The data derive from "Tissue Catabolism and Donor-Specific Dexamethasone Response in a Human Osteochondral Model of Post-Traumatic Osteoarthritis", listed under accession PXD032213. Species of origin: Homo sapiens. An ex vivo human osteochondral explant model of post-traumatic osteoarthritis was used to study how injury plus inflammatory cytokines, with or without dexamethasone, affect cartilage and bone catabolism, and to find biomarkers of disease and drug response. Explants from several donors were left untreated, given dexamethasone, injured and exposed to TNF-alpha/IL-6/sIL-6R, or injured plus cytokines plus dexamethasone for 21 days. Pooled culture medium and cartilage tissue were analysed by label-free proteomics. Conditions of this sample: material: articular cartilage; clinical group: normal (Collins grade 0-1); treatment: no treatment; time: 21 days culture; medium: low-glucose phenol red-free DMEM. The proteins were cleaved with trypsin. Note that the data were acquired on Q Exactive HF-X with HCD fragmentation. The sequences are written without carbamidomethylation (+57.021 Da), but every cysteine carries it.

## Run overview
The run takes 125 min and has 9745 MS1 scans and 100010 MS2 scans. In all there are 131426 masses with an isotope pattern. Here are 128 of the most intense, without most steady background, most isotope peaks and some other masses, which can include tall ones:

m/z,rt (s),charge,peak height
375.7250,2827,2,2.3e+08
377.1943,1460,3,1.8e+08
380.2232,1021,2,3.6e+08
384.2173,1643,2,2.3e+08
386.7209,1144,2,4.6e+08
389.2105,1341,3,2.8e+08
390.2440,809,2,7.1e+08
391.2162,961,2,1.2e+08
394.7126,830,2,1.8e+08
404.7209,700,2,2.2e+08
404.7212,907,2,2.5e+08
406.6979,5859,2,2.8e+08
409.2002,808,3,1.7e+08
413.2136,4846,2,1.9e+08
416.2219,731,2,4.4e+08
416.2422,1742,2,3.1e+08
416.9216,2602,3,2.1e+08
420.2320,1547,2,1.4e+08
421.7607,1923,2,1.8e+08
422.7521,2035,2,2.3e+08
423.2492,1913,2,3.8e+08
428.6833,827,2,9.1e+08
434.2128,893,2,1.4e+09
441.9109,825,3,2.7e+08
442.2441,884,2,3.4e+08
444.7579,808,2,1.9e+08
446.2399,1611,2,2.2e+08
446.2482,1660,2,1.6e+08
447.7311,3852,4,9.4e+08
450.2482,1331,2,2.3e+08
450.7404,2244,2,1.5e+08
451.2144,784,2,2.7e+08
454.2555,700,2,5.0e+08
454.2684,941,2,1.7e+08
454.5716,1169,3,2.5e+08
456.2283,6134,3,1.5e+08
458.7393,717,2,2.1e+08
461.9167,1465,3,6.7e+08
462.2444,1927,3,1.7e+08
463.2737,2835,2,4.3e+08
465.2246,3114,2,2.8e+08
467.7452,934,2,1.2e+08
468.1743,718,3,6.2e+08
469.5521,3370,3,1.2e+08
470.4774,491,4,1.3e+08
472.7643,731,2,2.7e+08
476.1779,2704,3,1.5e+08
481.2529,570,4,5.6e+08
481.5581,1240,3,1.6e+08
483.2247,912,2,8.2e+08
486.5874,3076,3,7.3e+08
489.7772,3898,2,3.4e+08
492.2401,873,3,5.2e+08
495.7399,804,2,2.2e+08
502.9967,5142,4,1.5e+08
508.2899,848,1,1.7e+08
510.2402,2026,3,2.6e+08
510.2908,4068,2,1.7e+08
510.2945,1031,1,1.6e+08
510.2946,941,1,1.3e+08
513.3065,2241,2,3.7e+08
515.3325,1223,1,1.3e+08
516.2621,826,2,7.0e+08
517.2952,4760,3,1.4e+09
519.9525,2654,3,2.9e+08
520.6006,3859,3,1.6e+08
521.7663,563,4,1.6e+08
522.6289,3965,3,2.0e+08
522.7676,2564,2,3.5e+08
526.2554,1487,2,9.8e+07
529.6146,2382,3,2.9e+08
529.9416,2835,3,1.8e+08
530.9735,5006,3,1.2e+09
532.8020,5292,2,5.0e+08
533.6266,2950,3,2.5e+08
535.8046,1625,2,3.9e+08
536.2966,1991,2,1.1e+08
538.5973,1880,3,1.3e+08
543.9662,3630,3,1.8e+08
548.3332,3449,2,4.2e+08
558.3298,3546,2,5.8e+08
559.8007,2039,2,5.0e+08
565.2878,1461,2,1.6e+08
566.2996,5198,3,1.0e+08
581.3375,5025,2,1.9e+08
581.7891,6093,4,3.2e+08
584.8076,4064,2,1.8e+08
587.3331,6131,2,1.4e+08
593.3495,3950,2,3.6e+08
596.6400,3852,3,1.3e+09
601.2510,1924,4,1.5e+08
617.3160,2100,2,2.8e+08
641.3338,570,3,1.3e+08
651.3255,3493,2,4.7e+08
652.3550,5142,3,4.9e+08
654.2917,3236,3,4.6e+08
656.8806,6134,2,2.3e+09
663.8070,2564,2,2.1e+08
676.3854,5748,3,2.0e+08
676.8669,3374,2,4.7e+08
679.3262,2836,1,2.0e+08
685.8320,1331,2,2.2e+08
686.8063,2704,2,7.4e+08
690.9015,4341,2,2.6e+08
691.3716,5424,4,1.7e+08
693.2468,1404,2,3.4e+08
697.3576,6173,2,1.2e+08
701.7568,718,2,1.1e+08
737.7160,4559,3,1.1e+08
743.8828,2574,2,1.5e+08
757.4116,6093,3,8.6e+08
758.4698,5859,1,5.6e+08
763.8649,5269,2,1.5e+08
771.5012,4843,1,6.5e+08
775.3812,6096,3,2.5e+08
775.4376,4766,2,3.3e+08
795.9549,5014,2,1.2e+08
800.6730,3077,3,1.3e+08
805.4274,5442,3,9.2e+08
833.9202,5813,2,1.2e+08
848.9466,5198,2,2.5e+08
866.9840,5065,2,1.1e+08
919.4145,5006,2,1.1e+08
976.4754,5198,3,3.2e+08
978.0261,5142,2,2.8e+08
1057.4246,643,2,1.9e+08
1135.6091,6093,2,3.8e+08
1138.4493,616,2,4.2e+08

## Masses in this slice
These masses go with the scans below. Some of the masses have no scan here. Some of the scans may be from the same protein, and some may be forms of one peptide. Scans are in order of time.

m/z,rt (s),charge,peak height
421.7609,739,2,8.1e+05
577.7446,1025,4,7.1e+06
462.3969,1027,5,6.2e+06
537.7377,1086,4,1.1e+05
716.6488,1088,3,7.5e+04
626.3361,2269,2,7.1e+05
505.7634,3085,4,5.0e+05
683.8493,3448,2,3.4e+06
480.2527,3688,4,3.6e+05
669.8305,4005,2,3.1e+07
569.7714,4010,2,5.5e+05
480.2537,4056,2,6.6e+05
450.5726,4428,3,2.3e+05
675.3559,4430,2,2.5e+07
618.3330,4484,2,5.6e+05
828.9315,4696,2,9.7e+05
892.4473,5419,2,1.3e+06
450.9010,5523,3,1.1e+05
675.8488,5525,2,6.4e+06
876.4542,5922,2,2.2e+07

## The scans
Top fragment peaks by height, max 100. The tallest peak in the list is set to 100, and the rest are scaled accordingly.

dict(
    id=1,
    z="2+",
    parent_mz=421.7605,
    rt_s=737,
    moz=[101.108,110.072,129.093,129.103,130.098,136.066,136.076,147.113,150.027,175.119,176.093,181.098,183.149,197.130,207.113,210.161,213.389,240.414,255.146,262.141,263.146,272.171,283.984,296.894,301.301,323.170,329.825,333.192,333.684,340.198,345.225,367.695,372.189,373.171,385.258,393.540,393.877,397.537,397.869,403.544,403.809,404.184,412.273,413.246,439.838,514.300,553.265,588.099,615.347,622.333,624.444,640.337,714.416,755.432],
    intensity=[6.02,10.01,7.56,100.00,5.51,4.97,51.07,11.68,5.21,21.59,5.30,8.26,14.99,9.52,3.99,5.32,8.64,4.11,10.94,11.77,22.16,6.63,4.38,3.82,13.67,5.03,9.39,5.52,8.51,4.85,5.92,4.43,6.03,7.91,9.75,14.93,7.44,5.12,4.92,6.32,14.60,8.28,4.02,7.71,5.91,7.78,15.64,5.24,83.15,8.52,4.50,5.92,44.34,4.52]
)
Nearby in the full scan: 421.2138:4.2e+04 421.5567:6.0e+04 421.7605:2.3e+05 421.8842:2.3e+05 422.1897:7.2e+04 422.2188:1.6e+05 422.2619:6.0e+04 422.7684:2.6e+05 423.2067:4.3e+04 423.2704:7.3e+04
Fragment assignments: a1 101.108 | y1 175.119 | b2-H2O 210.161 | y2-NH3 255.146 | y2 272.171 | y3 385.258 | prec-NH3 2+ 413.246 | y4 514.300 | y5 615.347 | y6 714.416
Match: KVTELPR
Match confidence: 0.99

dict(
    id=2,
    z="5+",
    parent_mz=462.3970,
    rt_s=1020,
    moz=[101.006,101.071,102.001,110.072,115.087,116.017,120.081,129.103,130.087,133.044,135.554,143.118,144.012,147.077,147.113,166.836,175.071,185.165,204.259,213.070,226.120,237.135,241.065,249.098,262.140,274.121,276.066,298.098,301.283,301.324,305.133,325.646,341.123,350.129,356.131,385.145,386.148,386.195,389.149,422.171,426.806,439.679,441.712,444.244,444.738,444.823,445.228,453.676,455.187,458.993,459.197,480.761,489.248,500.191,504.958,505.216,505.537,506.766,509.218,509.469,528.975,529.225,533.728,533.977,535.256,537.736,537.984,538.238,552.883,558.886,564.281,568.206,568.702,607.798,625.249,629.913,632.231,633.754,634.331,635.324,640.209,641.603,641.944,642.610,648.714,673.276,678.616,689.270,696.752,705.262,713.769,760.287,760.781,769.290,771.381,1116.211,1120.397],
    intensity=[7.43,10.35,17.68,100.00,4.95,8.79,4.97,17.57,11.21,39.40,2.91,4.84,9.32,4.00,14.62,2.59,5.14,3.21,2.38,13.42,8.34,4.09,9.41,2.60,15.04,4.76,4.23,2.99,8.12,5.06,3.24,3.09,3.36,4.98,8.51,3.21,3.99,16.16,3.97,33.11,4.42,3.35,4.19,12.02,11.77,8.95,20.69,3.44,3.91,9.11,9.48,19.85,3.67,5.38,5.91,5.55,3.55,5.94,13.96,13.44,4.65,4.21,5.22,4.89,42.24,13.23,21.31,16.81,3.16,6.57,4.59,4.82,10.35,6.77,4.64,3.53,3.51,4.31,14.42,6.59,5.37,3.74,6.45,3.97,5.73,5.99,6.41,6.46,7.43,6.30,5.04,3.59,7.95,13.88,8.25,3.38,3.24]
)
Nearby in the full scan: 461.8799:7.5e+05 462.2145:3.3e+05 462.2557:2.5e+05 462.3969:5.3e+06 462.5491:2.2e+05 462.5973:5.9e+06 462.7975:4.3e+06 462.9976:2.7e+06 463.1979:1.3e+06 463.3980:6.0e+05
Fragment assignments: imm. Q 101.071 | imm. H 110.072 | y1-H2O 129.103 | y1-NH3 130.087 | a1 133.044 | y1 147.113 | internal PQ 226.120 | internal HV 237.135 | y2 262.140 | internal IC 274.121 | internal CD 276.066 | internal CH 298.098 | b3 386.148 | y6 2+ 386.195 | internal ICD 389.149 | y3 422.171 | y7-NH3 2+ 441.712 | prec-NH3 5+ 458.993 | prec-NH3 5+ M+1 459.197 | b4 500.191 | y8 2+ 506.766 | y4 535.256 | b13 3+ 558.886 | y9 2+ 564.281 | y10 2+ 607.798 | y5 634.331 | b10-NH3 2+ 640.209 | y15 3+ 641.603 | b10 2+ 648.714 | b11-NH3 2+ 696.752 | b11 2+ 705.262 | b12-H2O 2+ 760.287 | b12-NH3 2+ 760.781 | b12 2+ 769.290 | y6 771.381
Match: CPQNCHCHSDLQHVICDK
Match confidence: 0.99

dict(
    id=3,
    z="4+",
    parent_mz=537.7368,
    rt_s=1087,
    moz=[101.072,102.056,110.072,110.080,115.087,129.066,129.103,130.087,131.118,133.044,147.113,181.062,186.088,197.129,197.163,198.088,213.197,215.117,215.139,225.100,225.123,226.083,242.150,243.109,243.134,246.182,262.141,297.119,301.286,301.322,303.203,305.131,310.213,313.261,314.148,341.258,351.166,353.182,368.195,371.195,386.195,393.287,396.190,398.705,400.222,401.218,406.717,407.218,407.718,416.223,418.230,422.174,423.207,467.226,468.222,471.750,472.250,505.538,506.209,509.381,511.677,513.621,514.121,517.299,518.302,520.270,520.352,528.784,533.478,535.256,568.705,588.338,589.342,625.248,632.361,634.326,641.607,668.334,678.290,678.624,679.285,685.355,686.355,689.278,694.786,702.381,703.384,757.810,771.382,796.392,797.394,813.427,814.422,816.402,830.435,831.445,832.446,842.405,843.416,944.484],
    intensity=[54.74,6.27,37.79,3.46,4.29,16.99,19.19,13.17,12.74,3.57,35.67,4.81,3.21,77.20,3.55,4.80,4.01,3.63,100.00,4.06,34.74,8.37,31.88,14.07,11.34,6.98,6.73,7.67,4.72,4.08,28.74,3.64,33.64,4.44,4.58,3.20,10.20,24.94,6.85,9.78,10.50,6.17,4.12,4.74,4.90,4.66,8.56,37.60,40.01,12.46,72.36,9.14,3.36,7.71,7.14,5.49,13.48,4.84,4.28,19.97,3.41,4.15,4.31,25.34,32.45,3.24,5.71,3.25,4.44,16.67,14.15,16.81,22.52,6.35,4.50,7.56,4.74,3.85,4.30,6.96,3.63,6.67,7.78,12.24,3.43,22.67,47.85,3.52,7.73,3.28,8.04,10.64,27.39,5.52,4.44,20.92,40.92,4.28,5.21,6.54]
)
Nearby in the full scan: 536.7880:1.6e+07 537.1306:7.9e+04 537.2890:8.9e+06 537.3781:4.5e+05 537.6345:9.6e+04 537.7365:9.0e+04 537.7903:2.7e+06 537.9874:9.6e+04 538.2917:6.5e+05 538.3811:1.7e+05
Relative to scan 2, the neutral mass is about 160.03 Da lighter. Recurring here: that scan's y1, y2, y3, y4, y5, y6, y6 2+ and y15 3+. Moved by the same mass, divided by the ion's charge: scan 2's b10 2+ to 568.705 (b9 2+ here), b11 2+ to 625.248 (b10 2+ here), b12 2+ to 689.278 (b11 2+ here), b13 3+ to 505.538 (b12 3+ here).
Fragment assignments: imm. Q 101.072 | imm. H 110.072 | y1-H2O 129.103 | y1-NH3 130.087 | imm. C(cam) 133.044 | y1 147.113 | y2 262.141 | y6 2+ 386.195 | y3 422.174 | b12 3+ 505.538 | prec-NH3 4+ 533.478 | y4 535.256 | b9 2+ 568.705 | b10 2+ 625.248 | y5 634.326 | y15 3+ 641.607 | b11 2+ 689.278 | b12 2+ 757.810 | y6 771.382
Match: PQNCHCHSDLQHVICDK
Match confidence: 0.90

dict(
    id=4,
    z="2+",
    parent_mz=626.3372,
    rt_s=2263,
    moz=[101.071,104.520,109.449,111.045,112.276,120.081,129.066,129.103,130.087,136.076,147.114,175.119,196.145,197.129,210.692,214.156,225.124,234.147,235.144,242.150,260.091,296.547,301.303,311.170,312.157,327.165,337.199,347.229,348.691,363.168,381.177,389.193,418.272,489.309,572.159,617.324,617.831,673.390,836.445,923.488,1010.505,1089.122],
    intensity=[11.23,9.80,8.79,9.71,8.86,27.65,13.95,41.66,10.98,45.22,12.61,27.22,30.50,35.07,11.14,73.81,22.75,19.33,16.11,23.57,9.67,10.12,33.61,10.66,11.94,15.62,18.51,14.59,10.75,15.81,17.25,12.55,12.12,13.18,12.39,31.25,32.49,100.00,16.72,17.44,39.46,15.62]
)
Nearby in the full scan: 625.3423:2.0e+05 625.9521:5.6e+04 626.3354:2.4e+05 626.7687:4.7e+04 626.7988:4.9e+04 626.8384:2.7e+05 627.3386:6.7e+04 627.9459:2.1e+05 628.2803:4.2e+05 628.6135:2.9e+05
Fragment assignments: a1 101.071 | y1-H2O 129.103 | y1-NH3 130.087 | imm. Y 136.076 | y1 147.114 | a2 214.156 | b2-NH3 225.124 | y2 234.147 | b2 242.150 | b3-H2O 311.170 | b3-NH3 312.157 | internal PSAA 327.165 | y7 2+ 337.199 | y3 347.229 | y4 418.272 | y5 489.309 | prec-H2O 2+ 617.324 | prec-NH3 2+ 617.831 | y7 673.390 | y8 836.445 | y9 923.488 | y10 1010.505
Match: QLSSYPSAALSK
Match confidence: 0.99

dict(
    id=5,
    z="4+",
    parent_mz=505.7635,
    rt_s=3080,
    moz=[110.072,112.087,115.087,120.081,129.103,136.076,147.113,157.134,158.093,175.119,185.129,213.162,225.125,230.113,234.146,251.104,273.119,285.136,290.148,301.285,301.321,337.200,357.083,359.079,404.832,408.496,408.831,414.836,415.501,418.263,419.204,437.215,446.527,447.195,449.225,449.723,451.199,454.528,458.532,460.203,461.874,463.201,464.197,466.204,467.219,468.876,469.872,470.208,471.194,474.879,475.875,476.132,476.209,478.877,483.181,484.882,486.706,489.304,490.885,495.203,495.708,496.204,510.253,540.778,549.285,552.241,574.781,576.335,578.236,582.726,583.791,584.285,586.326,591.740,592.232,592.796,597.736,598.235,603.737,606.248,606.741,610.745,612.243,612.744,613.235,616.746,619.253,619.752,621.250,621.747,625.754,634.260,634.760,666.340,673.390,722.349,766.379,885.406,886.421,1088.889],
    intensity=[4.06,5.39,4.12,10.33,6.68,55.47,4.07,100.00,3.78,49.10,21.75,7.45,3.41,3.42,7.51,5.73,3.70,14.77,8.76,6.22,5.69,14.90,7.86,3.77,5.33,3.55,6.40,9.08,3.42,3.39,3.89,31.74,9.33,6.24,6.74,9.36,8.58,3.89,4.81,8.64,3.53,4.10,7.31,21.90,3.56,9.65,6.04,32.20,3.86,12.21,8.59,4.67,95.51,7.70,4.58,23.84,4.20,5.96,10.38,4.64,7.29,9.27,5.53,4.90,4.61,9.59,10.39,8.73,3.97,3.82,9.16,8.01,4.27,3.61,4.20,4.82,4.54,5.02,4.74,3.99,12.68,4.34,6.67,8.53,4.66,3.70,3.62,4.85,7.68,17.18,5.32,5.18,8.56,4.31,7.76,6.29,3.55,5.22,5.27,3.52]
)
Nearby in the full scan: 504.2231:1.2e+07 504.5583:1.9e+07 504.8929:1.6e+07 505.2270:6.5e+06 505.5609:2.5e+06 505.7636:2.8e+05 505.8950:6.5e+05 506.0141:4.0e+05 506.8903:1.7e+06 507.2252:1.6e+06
Against scan 4, this peptide measures about 768.37 Da heavier. Shared peaks include that scan's y1, y2, y4, y5, y7 and y7 2+.
Fragment assignments: imm. H 110.072 | imm. R-NH3 112.087 | imm. F 120.081 | y1-H2O 129.103 | imm. Y 136.076 | y1 147.113 | y2 234.146 | b2 285.136 | y7 2+ 337.200 | y4 418.263 | b7 2+ 449.225 | y5 489.304 | b9 2+ 549.285 | y6 576.335 | b10-H2O 2+ 583.791 | b10-NH3 2+ 584.285 | b10 2+ 592.796 | y7 673.390 | b13 2+ 766.379
Match: FHVDRNQLSSYPSAALSK
Match confidence: 0.99

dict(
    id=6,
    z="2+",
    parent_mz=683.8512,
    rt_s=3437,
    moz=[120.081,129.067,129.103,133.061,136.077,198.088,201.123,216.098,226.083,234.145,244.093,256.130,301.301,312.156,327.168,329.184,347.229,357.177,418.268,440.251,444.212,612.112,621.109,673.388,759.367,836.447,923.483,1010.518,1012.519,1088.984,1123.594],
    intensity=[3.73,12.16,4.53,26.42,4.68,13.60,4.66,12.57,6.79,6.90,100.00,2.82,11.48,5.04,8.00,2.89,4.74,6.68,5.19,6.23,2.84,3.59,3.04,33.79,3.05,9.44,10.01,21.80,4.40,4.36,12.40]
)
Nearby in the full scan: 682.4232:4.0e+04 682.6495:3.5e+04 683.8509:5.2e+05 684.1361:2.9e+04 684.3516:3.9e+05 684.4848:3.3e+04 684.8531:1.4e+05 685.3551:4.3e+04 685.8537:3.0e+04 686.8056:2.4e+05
Relative to scan 4, this peptide measures about 115.03 Da heavier. Recurring here: that scan's y2, y3, y4, y7, y8, y9 and y10. Moved by the same mass: scan 4's b2 to 357.177 (b3 here).
Fragment assignments: y1-H2O 129.103 | imm. Y 136.077 | internal LS 201.123 | a2 216.098 | b2-H2O 226.083 | y2 234.145 | b2 244.093 | internal PSA 256.130 | internal PSAA 327.168 | a3 329.184 | y3 347.229 | b3 357.177 | y4 418.268 | internal PSAAL 440.251 | b4 444.212 | y7 673.388 | y8 836.447 | y9 923.483 | y10 1010.518 | y11 1123.594
Match: N[Deamidated]QLSSYPSAALSK
Match confidence: 0.80
Other possibilities: NQ[Deamidated]LSSYPSAALSK, 0.20

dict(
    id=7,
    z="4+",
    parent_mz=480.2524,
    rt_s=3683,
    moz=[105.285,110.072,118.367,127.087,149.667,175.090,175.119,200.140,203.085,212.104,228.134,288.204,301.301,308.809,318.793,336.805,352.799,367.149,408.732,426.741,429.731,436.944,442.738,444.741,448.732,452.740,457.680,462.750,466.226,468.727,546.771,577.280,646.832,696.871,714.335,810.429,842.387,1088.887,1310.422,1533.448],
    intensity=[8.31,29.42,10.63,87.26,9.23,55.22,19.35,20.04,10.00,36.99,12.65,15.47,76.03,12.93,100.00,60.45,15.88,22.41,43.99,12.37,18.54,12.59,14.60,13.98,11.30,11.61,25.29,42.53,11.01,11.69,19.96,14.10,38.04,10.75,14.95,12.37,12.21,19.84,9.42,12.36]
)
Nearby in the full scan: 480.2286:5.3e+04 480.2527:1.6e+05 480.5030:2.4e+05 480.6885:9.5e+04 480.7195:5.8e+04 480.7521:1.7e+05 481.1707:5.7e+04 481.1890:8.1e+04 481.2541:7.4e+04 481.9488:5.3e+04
Fragment assignments: imm. H 110.072 | a2 175.090 | y1 175.119 | b2 203.085 | y2 288.204 | y14 4+ 429.731 | y8 2+ 546.771 | y4 577.280 | y10 2+ 646.832 | y5 714.335 | y6 842.387
Match: AMPNLVSLHLQHCQ[Deamidated]IR
Match confidence: 0.99

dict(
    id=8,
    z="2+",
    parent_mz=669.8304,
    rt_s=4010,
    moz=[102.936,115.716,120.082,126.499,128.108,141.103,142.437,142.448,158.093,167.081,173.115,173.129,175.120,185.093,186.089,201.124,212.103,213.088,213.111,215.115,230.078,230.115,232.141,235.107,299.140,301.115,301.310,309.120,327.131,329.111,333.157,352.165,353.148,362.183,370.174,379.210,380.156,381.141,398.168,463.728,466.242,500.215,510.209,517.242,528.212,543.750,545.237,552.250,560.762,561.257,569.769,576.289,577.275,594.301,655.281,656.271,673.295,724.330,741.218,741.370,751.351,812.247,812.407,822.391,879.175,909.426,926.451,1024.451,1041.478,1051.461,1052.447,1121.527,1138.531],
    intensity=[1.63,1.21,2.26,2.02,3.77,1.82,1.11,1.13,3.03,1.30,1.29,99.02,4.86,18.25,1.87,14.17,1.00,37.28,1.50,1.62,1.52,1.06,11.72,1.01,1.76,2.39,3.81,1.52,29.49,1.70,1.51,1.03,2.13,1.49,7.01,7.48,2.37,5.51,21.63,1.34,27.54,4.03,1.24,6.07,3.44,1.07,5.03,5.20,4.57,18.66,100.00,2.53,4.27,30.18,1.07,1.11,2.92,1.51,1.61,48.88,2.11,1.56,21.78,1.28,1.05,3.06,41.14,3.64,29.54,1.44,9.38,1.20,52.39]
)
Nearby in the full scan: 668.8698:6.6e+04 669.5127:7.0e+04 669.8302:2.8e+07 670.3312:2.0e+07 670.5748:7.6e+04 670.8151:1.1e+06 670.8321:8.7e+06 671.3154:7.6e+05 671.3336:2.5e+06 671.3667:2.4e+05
Fragment assignments: imm. F 120.082 | y1-NH3 158.093 | a2 173.129 | y1 175.120 | internal PD-CO 185.093 | internal NA 186.089 | b2 201.124 | internal PD 213.088 | y2-NH3 215.115 | internal DN 230.078 | y2 232.141 | internal SF 235.107 | internal DNA 301.115 | internal PDN 327.131 | internal NAF 333.157 | y3-NH3 362.183 | y3 379.210 | internal PDNA 398.168 | y8 2+ 463.728 | y4 466.242 | internal PDNAF 545.237 | y10-H2O 2+ 560.762 | y10-NH3 2+ 561.257 | y10 2+ 569.769 | y5-H2O 576.289 | y5-NH3 577.275 | y5 594.301 | internal PDNAFQ 673.295 | y6 741.370 | y7 812.407 | y8-NH3 909.426 | y8 926.451 | y9-NH3 1024.451 | y9 1041.478 | y10 1138.531
Match: SIPDNAFQSFGR
Match confidence: 0.99

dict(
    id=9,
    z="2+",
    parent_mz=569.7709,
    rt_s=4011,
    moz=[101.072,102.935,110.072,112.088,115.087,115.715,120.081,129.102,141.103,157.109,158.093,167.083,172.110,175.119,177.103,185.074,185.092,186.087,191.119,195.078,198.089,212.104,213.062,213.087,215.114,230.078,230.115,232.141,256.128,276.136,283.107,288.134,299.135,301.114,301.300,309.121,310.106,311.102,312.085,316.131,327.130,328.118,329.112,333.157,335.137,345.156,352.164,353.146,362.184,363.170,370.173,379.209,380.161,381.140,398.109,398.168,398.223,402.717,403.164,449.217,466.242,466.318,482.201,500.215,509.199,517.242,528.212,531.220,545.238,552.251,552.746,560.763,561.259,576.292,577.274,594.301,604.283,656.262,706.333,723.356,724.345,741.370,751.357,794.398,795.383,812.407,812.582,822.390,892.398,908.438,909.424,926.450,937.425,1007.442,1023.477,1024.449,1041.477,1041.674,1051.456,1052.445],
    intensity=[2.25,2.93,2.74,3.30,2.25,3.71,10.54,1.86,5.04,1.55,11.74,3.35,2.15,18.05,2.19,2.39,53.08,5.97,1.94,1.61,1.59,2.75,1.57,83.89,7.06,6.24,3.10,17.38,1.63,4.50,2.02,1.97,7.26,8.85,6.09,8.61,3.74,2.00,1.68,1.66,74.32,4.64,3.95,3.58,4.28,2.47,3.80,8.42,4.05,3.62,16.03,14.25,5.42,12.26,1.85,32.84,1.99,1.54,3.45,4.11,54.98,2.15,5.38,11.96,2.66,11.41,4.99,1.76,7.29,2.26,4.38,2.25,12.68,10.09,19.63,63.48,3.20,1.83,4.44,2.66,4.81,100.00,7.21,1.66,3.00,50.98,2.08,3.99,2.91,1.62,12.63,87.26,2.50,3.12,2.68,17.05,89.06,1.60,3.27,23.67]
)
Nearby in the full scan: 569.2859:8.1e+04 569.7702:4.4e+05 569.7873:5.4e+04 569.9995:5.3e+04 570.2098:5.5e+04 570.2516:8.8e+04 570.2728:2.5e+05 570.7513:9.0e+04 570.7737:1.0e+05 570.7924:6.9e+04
Against scan 8, this peptide measures about 200.12 Da lighter. Shared peaks include that scan's y2, y3, y4, y5, y6, y7, y8 and y9.
Fragment assignments: imm. Q 101.072 | imm. R-NH3 112.088 | imm. F 120.081 | y1-H2O 157.109 | y1-NH3 158.093 | y1 175.119 | a2 185.092 | internal NA 186.087 | b2-H2O 195.078 | b2 213.087 | y2-NH3 215.114 | internal DN 230.078 | y2 232.141 | internal FQ 276.136 | a3 299.135 | internal DNA 301.114 | b3-H2O 309.121 | b3-NH3 310.106 | b3 327.130 | internal NAF 333.157 | internal FQS-H2O 345.156 | y3-NH3 362.184 | internal FQS 363.170 | a4 370.173 | y3 379.209 | b4-H2O 380.161 | b4-NH3 381.140 | b4 398.168 | y4-NH3 449.217 | y4 466.242 | a5 517.242 | b5-NH3 528.212 | b5 545.238 | prec-H2O 2+ 560.763 | prec-NH3 2+ 561.259 | y5-H2O 576.292 | y5-NH3 577.274 | y5 594.301 | y6-H2O 723.356 | y6-NH3 724.345 | y6 741.370 | y7-H2O 794.398 | y7-NH3 795.383 | y7 812.407 | y8-H2O 908.438 | y8-NH3 909.424 | y8 926.450 | y9-NH3 1024.449 | y9 1041.477
Match: PDNAFQSFGR
Match confidence: 0.99

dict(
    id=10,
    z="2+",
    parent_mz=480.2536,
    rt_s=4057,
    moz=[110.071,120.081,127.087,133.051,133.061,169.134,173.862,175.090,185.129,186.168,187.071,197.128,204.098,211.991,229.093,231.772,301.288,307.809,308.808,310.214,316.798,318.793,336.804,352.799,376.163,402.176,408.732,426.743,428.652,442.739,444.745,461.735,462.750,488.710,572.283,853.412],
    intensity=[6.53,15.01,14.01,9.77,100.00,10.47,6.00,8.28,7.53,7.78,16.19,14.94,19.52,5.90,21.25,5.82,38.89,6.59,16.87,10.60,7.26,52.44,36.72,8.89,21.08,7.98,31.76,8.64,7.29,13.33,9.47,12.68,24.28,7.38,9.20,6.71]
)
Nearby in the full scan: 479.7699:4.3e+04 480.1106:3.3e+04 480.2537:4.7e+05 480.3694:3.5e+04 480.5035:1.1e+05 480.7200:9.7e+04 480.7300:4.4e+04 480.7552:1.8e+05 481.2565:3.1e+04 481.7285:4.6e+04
Fragment assignments: imm. F 120.081 | y1 133.061 | y2-NH3 187.071 | y2 204.098 | b2 229.093 | internal PVL 310.214 | b3 376.163 | b5 572.283
Match: NNFPVLAAN
Match confidence: 0.99

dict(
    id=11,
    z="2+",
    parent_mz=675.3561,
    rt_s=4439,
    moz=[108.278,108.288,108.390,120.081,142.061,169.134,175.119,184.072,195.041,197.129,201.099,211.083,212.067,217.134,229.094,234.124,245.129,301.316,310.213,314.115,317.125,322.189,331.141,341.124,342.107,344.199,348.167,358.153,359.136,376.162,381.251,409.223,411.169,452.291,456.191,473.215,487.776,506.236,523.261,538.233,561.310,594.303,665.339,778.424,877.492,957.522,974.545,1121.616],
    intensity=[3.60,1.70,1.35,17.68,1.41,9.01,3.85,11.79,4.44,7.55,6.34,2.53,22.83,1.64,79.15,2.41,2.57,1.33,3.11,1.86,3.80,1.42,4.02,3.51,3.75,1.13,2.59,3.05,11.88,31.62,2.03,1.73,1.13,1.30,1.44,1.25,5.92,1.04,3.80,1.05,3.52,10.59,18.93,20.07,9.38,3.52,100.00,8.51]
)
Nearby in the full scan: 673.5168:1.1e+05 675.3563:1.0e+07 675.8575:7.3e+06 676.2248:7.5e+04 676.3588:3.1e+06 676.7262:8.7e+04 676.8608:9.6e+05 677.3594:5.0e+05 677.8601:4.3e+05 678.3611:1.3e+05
Against scan 10, the neutral mass is about 390.20 Da heavier. Recurring here: that scan's b2 and b3. Shifted by that mass: scan 10's y1 to 523.261 (y4 here), y2 to 594.303 (y5 here).
Fragment assignments: imm. F 120.081 | internal PV-CO 169.134 | y1 175.119 | internal PV 197.129 | a2 201.099 | b2-H2O 211.083 | b2-NH3 212.067 | internal FP-CO 217.134 | b2 229.094 | internal FP 245.129 | internal PVL 310.213 | y2 322.189 | internal FPV 344.199 | a3 348.167 | b3-H2O 358.153 | b3-NH3 359.136 | b3 376.162 | internal PVLA 381.251 | y3 409.223 | internal PVLAA 452.291 | b4-NH3 456.191 | b4 473.215 | y9 2+ 487.776 | y4-NH3 506.236 | y4 523.261 | y10 2+ 561.310 | y5 594.303 | y6 665.339 | y7 778.424 | y8 877.492 | y9-NH3 957.522 | y9 974.545 | y10 1121.616
Match: NNFPVLAANSFR
Match confidence: 0.99

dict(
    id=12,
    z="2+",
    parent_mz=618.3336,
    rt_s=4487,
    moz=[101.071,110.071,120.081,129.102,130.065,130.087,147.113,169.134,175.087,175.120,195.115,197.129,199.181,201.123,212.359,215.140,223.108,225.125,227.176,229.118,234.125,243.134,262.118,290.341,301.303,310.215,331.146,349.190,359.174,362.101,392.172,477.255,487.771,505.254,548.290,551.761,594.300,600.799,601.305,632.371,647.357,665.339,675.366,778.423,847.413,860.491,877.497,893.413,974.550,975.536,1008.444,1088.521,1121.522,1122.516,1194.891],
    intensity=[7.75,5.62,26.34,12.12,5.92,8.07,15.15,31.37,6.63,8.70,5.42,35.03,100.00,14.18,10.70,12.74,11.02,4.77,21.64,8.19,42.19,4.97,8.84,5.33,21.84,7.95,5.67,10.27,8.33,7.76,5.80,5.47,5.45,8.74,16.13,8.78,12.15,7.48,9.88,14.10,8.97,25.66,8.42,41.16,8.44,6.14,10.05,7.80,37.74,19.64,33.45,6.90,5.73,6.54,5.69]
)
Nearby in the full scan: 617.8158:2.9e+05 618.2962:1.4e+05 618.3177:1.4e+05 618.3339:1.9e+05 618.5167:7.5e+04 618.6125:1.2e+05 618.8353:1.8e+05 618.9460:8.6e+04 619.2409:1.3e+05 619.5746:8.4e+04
Against scan 11, this peptide measures about 114.04 Da lighter. Recurring here: scan 11's y1, y5, y6, y7, y8, y9 and y9 2+. Moved by the same mass: scan 11's b3 to 262.118 (b2 here), b4 to 359.174 (b3 here).
Fragment assignments: imm. F 120.081 | y1 175.120 | a2 234.125 | b2 262.118 | internal PVL 310.215 | b3 359.174 | y9 2+ 487.771 | y4-H2O 505.254 | y5 594.300 | y6 665.339 | y7 778.423 | y8 877.497 | y9 974.550
Match: NFPVLAANSFR
Match confidence: 0.99

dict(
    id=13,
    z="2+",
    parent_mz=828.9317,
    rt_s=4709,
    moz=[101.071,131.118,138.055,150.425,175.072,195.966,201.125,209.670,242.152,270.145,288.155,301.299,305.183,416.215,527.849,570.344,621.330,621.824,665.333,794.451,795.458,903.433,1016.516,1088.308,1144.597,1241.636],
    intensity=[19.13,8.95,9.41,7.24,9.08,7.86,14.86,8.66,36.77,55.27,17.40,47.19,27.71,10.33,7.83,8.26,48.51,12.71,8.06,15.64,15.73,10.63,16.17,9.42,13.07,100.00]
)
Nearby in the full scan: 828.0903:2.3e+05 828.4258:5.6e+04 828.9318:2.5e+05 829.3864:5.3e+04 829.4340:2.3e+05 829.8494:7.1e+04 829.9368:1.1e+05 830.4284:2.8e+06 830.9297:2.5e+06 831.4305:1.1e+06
Fragment assignments: imm. Q 101.071 | b2 175.072 | y2-NH3 201.125 | internal LQ 242.152 | b3-H2O 270.145 | b3 288.155 | b4 416.215 | y12 2+ 621.330 | y8 903.433 | y9 1016.516 | y11 1144.597 | y12 1241.636
Match: SSLQPGALDDVENLAK
Match confidence: 0.90

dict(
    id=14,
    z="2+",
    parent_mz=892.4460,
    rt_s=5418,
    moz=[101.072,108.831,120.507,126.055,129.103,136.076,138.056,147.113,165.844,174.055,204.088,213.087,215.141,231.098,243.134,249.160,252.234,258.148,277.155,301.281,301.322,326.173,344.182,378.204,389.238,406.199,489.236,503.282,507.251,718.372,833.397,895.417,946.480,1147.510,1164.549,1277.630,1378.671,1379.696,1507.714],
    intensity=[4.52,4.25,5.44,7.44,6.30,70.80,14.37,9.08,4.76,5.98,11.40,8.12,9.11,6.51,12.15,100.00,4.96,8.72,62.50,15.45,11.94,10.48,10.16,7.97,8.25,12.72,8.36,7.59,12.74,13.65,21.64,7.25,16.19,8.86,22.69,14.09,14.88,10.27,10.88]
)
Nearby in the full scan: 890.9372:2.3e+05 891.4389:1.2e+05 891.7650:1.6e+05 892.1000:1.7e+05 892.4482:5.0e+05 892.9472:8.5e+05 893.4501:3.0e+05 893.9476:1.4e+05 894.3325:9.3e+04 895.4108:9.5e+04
Fragment assignments: y1-H2O 129.103 | imm. Y 136.076 | y1 147.113 | internal ET-H2O 213.087 | internal ET 231.098 | internal LE 243.134 | a2 249.160 | y2-H2O 258.148 | b2 277.155 | internal LET 344.182 | a3 378.204 | y3 389.238 | b3 406.199 | b4-H2O 489.236 | y4 503.282 | b4 507.251 | y6 718.372 | y7 833.397 | y8 946.480 | y9-NH3 1147.510 | y9 1164.549 | y10 1277.630 | y11 1378.671 | y12 1507.714
Match: YLETLW[Dioxidation]LDNTNLEK
Match confidence: 0.90

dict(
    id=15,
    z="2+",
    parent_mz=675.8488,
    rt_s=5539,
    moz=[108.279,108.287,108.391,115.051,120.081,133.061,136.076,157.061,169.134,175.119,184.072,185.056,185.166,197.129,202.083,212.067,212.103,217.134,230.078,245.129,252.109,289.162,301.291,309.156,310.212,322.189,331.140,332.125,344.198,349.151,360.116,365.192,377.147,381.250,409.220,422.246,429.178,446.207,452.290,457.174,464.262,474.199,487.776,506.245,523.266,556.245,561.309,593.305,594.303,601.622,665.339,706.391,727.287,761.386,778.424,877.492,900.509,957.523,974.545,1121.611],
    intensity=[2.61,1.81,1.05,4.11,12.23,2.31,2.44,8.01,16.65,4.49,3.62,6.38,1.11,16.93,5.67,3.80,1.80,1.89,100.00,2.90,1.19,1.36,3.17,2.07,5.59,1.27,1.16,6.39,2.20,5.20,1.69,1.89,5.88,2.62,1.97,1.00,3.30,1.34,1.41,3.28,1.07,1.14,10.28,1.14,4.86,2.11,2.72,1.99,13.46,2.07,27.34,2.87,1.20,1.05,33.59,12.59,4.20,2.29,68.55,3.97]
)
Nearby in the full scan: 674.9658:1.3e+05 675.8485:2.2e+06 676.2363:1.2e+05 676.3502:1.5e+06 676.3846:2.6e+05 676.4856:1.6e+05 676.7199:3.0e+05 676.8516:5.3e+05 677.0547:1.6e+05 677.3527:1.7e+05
Compared with scan 11, this peptide measures about 0.99 Da heavier. The peaks in common include that scan's y5, y6, y7, y8, y9, y9 2+, y10 and y10 2+. Shifted by that mass: scan 11's b2 to 230.078, b3 to 377.147, b4 to 474.199.
Fragment assignments: imm. F 120.081 | internal PV-CO 169.134 | y1 175.119 | internal PV 197.129 | a2 202.083 | b2-H2O 212.067 | internal FP-CO 217.134 | b2 230.078 | internal FP 245.129 | internal PVL 310.212 | y2 322.189 | internal FPV 344.198 | a3 349.151 | b3 377.147 | internal PVLA 381.250 | y3 409.220 | a4 446.207 | internal PVLAA 452.290 | b4-NH3 457.174 | b4 474.199 | y9 2+ 487.776 | y4 523.266 | b5-NH3 556.245 | y10 2+ 561.309 | y5 594.303 | y6 665.339 | y7 778.424 | y8 877.492 | y9-NH3 957.523 | y9 974.545 | y10 1121.611
Match: NN[Deamidated]FPVLAANSFR
Match confidence: 0.90
Other possibilities: N[Deamidated]NFPVLAANSFR, 0.10

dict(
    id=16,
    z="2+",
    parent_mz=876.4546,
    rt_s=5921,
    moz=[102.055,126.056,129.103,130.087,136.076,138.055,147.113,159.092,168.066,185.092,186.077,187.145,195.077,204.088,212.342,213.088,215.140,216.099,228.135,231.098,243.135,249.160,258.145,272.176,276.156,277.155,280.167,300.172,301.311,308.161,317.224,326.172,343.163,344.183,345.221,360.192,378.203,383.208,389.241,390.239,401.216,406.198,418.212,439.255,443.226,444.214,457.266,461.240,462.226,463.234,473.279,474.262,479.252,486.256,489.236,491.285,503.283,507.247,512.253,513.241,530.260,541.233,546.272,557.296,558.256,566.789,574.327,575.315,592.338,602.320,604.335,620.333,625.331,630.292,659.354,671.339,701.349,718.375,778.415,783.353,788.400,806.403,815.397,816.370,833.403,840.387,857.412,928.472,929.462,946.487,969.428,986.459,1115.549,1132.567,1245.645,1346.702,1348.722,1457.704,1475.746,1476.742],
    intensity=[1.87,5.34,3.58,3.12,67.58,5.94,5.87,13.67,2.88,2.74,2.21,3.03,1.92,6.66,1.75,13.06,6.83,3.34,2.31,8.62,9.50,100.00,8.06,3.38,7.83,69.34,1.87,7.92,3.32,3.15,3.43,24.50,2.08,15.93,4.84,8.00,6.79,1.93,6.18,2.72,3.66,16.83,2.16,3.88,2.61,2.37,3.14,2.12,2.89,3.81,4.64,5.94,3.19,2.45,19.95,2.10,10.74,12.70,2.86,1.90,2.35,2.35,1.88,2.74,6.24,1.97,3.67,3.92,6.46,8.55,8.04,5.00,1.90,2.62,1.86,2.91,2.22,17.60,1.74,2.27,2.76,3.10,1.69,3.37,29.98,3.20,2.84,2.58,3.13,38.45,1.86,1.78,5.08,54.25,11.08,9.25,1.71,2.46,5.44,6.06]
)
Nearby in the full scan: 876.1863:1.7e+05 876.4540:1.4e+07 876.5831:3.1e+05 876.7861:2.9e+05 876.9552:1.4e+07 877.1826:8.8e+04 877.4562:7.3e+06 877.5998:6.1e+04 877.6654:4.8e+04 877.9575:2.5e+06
Compared with scan 14, the neutral mass is about 31.98 Da lighter. The peaks in common include scan 14's b3, b4, y1, y3, y4, y6, y7 and y8. Moved by the same mass: scan 14's y9 to 1132.567, y10 to 1245.645, y11 to 1346.702, y12 to 1475.746.
Fragment assignments: imm. E 102.055 | y1-H2O 129.103 | y1-NH3 130.087 | imm. Y 136.076 | y1 147.113 | imm. W 159.092 | internal TL-CO 187.145 | internal ET-H2O 213.088 | internal TL 215.140 | internal NT 216.099 | internal NL 228.135 | internal ET 231.098 | internal LE 243.135 | a2 249.160 | y2-H2O 258.145 | internal LW-CO 272.176 | y2 276.156 | b2 277.155 | internal LW 300.172 | internal LET-H2O 326.172 | internal LDN 343.163 | internal LET 344.183 | a3 378.203 | internal TLW-H2O 383.208 | y3 389.241 | internal TLW 401.216 | b3 406.198 | internal NTNL 443.226 | internal LDNT 444.214 | internal LETL 457.266 | a4 479.252 | y4-NH3 486.256 | b4-H2O 489.236 | y4 503.283 | b4 507.247 | internal ETLW 530.260 | y9 2+ 566.789 | a5 592.338 | b5-H2O 602.320 | y5 604.335 | b5 620.333 | y6-NH3 701.349 | y6 718.375 | a6 778.415 | b6-H2O 788.400 | b6 806.403 | y7-H2O 815.397 | y7-NH3 816.370 | y7 833.403 | y8-H2O 928.472 | y8-NH3 929.462 | y8 946.487 | y9-NH3 1115.549 | y9 1132.567 | y10 1245.645 | y11 1346.702 | y12 1475.746 | b12 1476.742
Match: YLETLWLDNTNLEK
Match confidence: 0.99

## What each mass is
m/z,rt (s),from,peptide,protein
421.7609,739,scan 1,KVTELPR,CHAD
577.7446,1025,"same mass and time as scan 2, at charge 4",CPQNCHCHSDLQHVICDK,CHAD
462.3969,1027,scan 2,CPQNCHCHSDLQHVICDK,CHAD
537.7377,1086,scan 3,PQNCHCHSDLQHVICDK,CHAD
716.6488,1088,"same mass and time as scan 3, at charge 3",PQNCHCHSDLQHVICDK,CHAD
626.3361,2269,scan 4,QLSSYPSAALSK,CHAD
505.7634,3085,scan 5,FHVDRNQLSSYPSAALSK,CHAD
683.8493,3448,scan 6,N[Deamidated]QLSSYPSAALSK (site uncertain),CHAD
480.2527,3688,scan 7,AMPNLVSLHLQHCQ[Deamidated]IR,CHAD
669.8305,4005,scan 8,SIPDNAFQSFGR,CHAD
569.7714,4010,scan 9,PDNAFQSFGR,CHAD
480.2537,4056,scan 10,NNFPVLAAN,CHAD
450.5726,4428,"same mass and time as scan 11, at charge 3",NNFPVLAANSFR,CHAD
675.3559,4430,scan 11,NNFPVLAANSFR,CHAD
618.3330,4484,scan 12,NFPVLAANSFR,CHAD
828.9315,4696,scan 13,SSLQPGALDDVENLAK,CHAD
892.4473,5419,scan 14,YLETLW[Dioxidation]LDNTNLEK,CHAD
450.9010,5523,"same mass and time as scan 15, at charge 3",NN[Deamidated]FPVLAANSFR (site uncertain),CHAD
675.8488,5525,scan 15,NN[Deamidated]FPVLAANSFR (site uncertain),CHAD
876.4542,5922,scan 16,YLETLWLDNTNLEK,CHAD

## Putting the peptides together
- Scans 1, 2, 3, 4, 5, 6, 7, 8, 9, 10, 11, 12, 13, 14, 15 and 16: 14 peptides of Chondroadherin (CHAD, O15335). These scans cover residues 23-40, 61-88, 134-140, 184-217 and 233-258 of its 359 residues.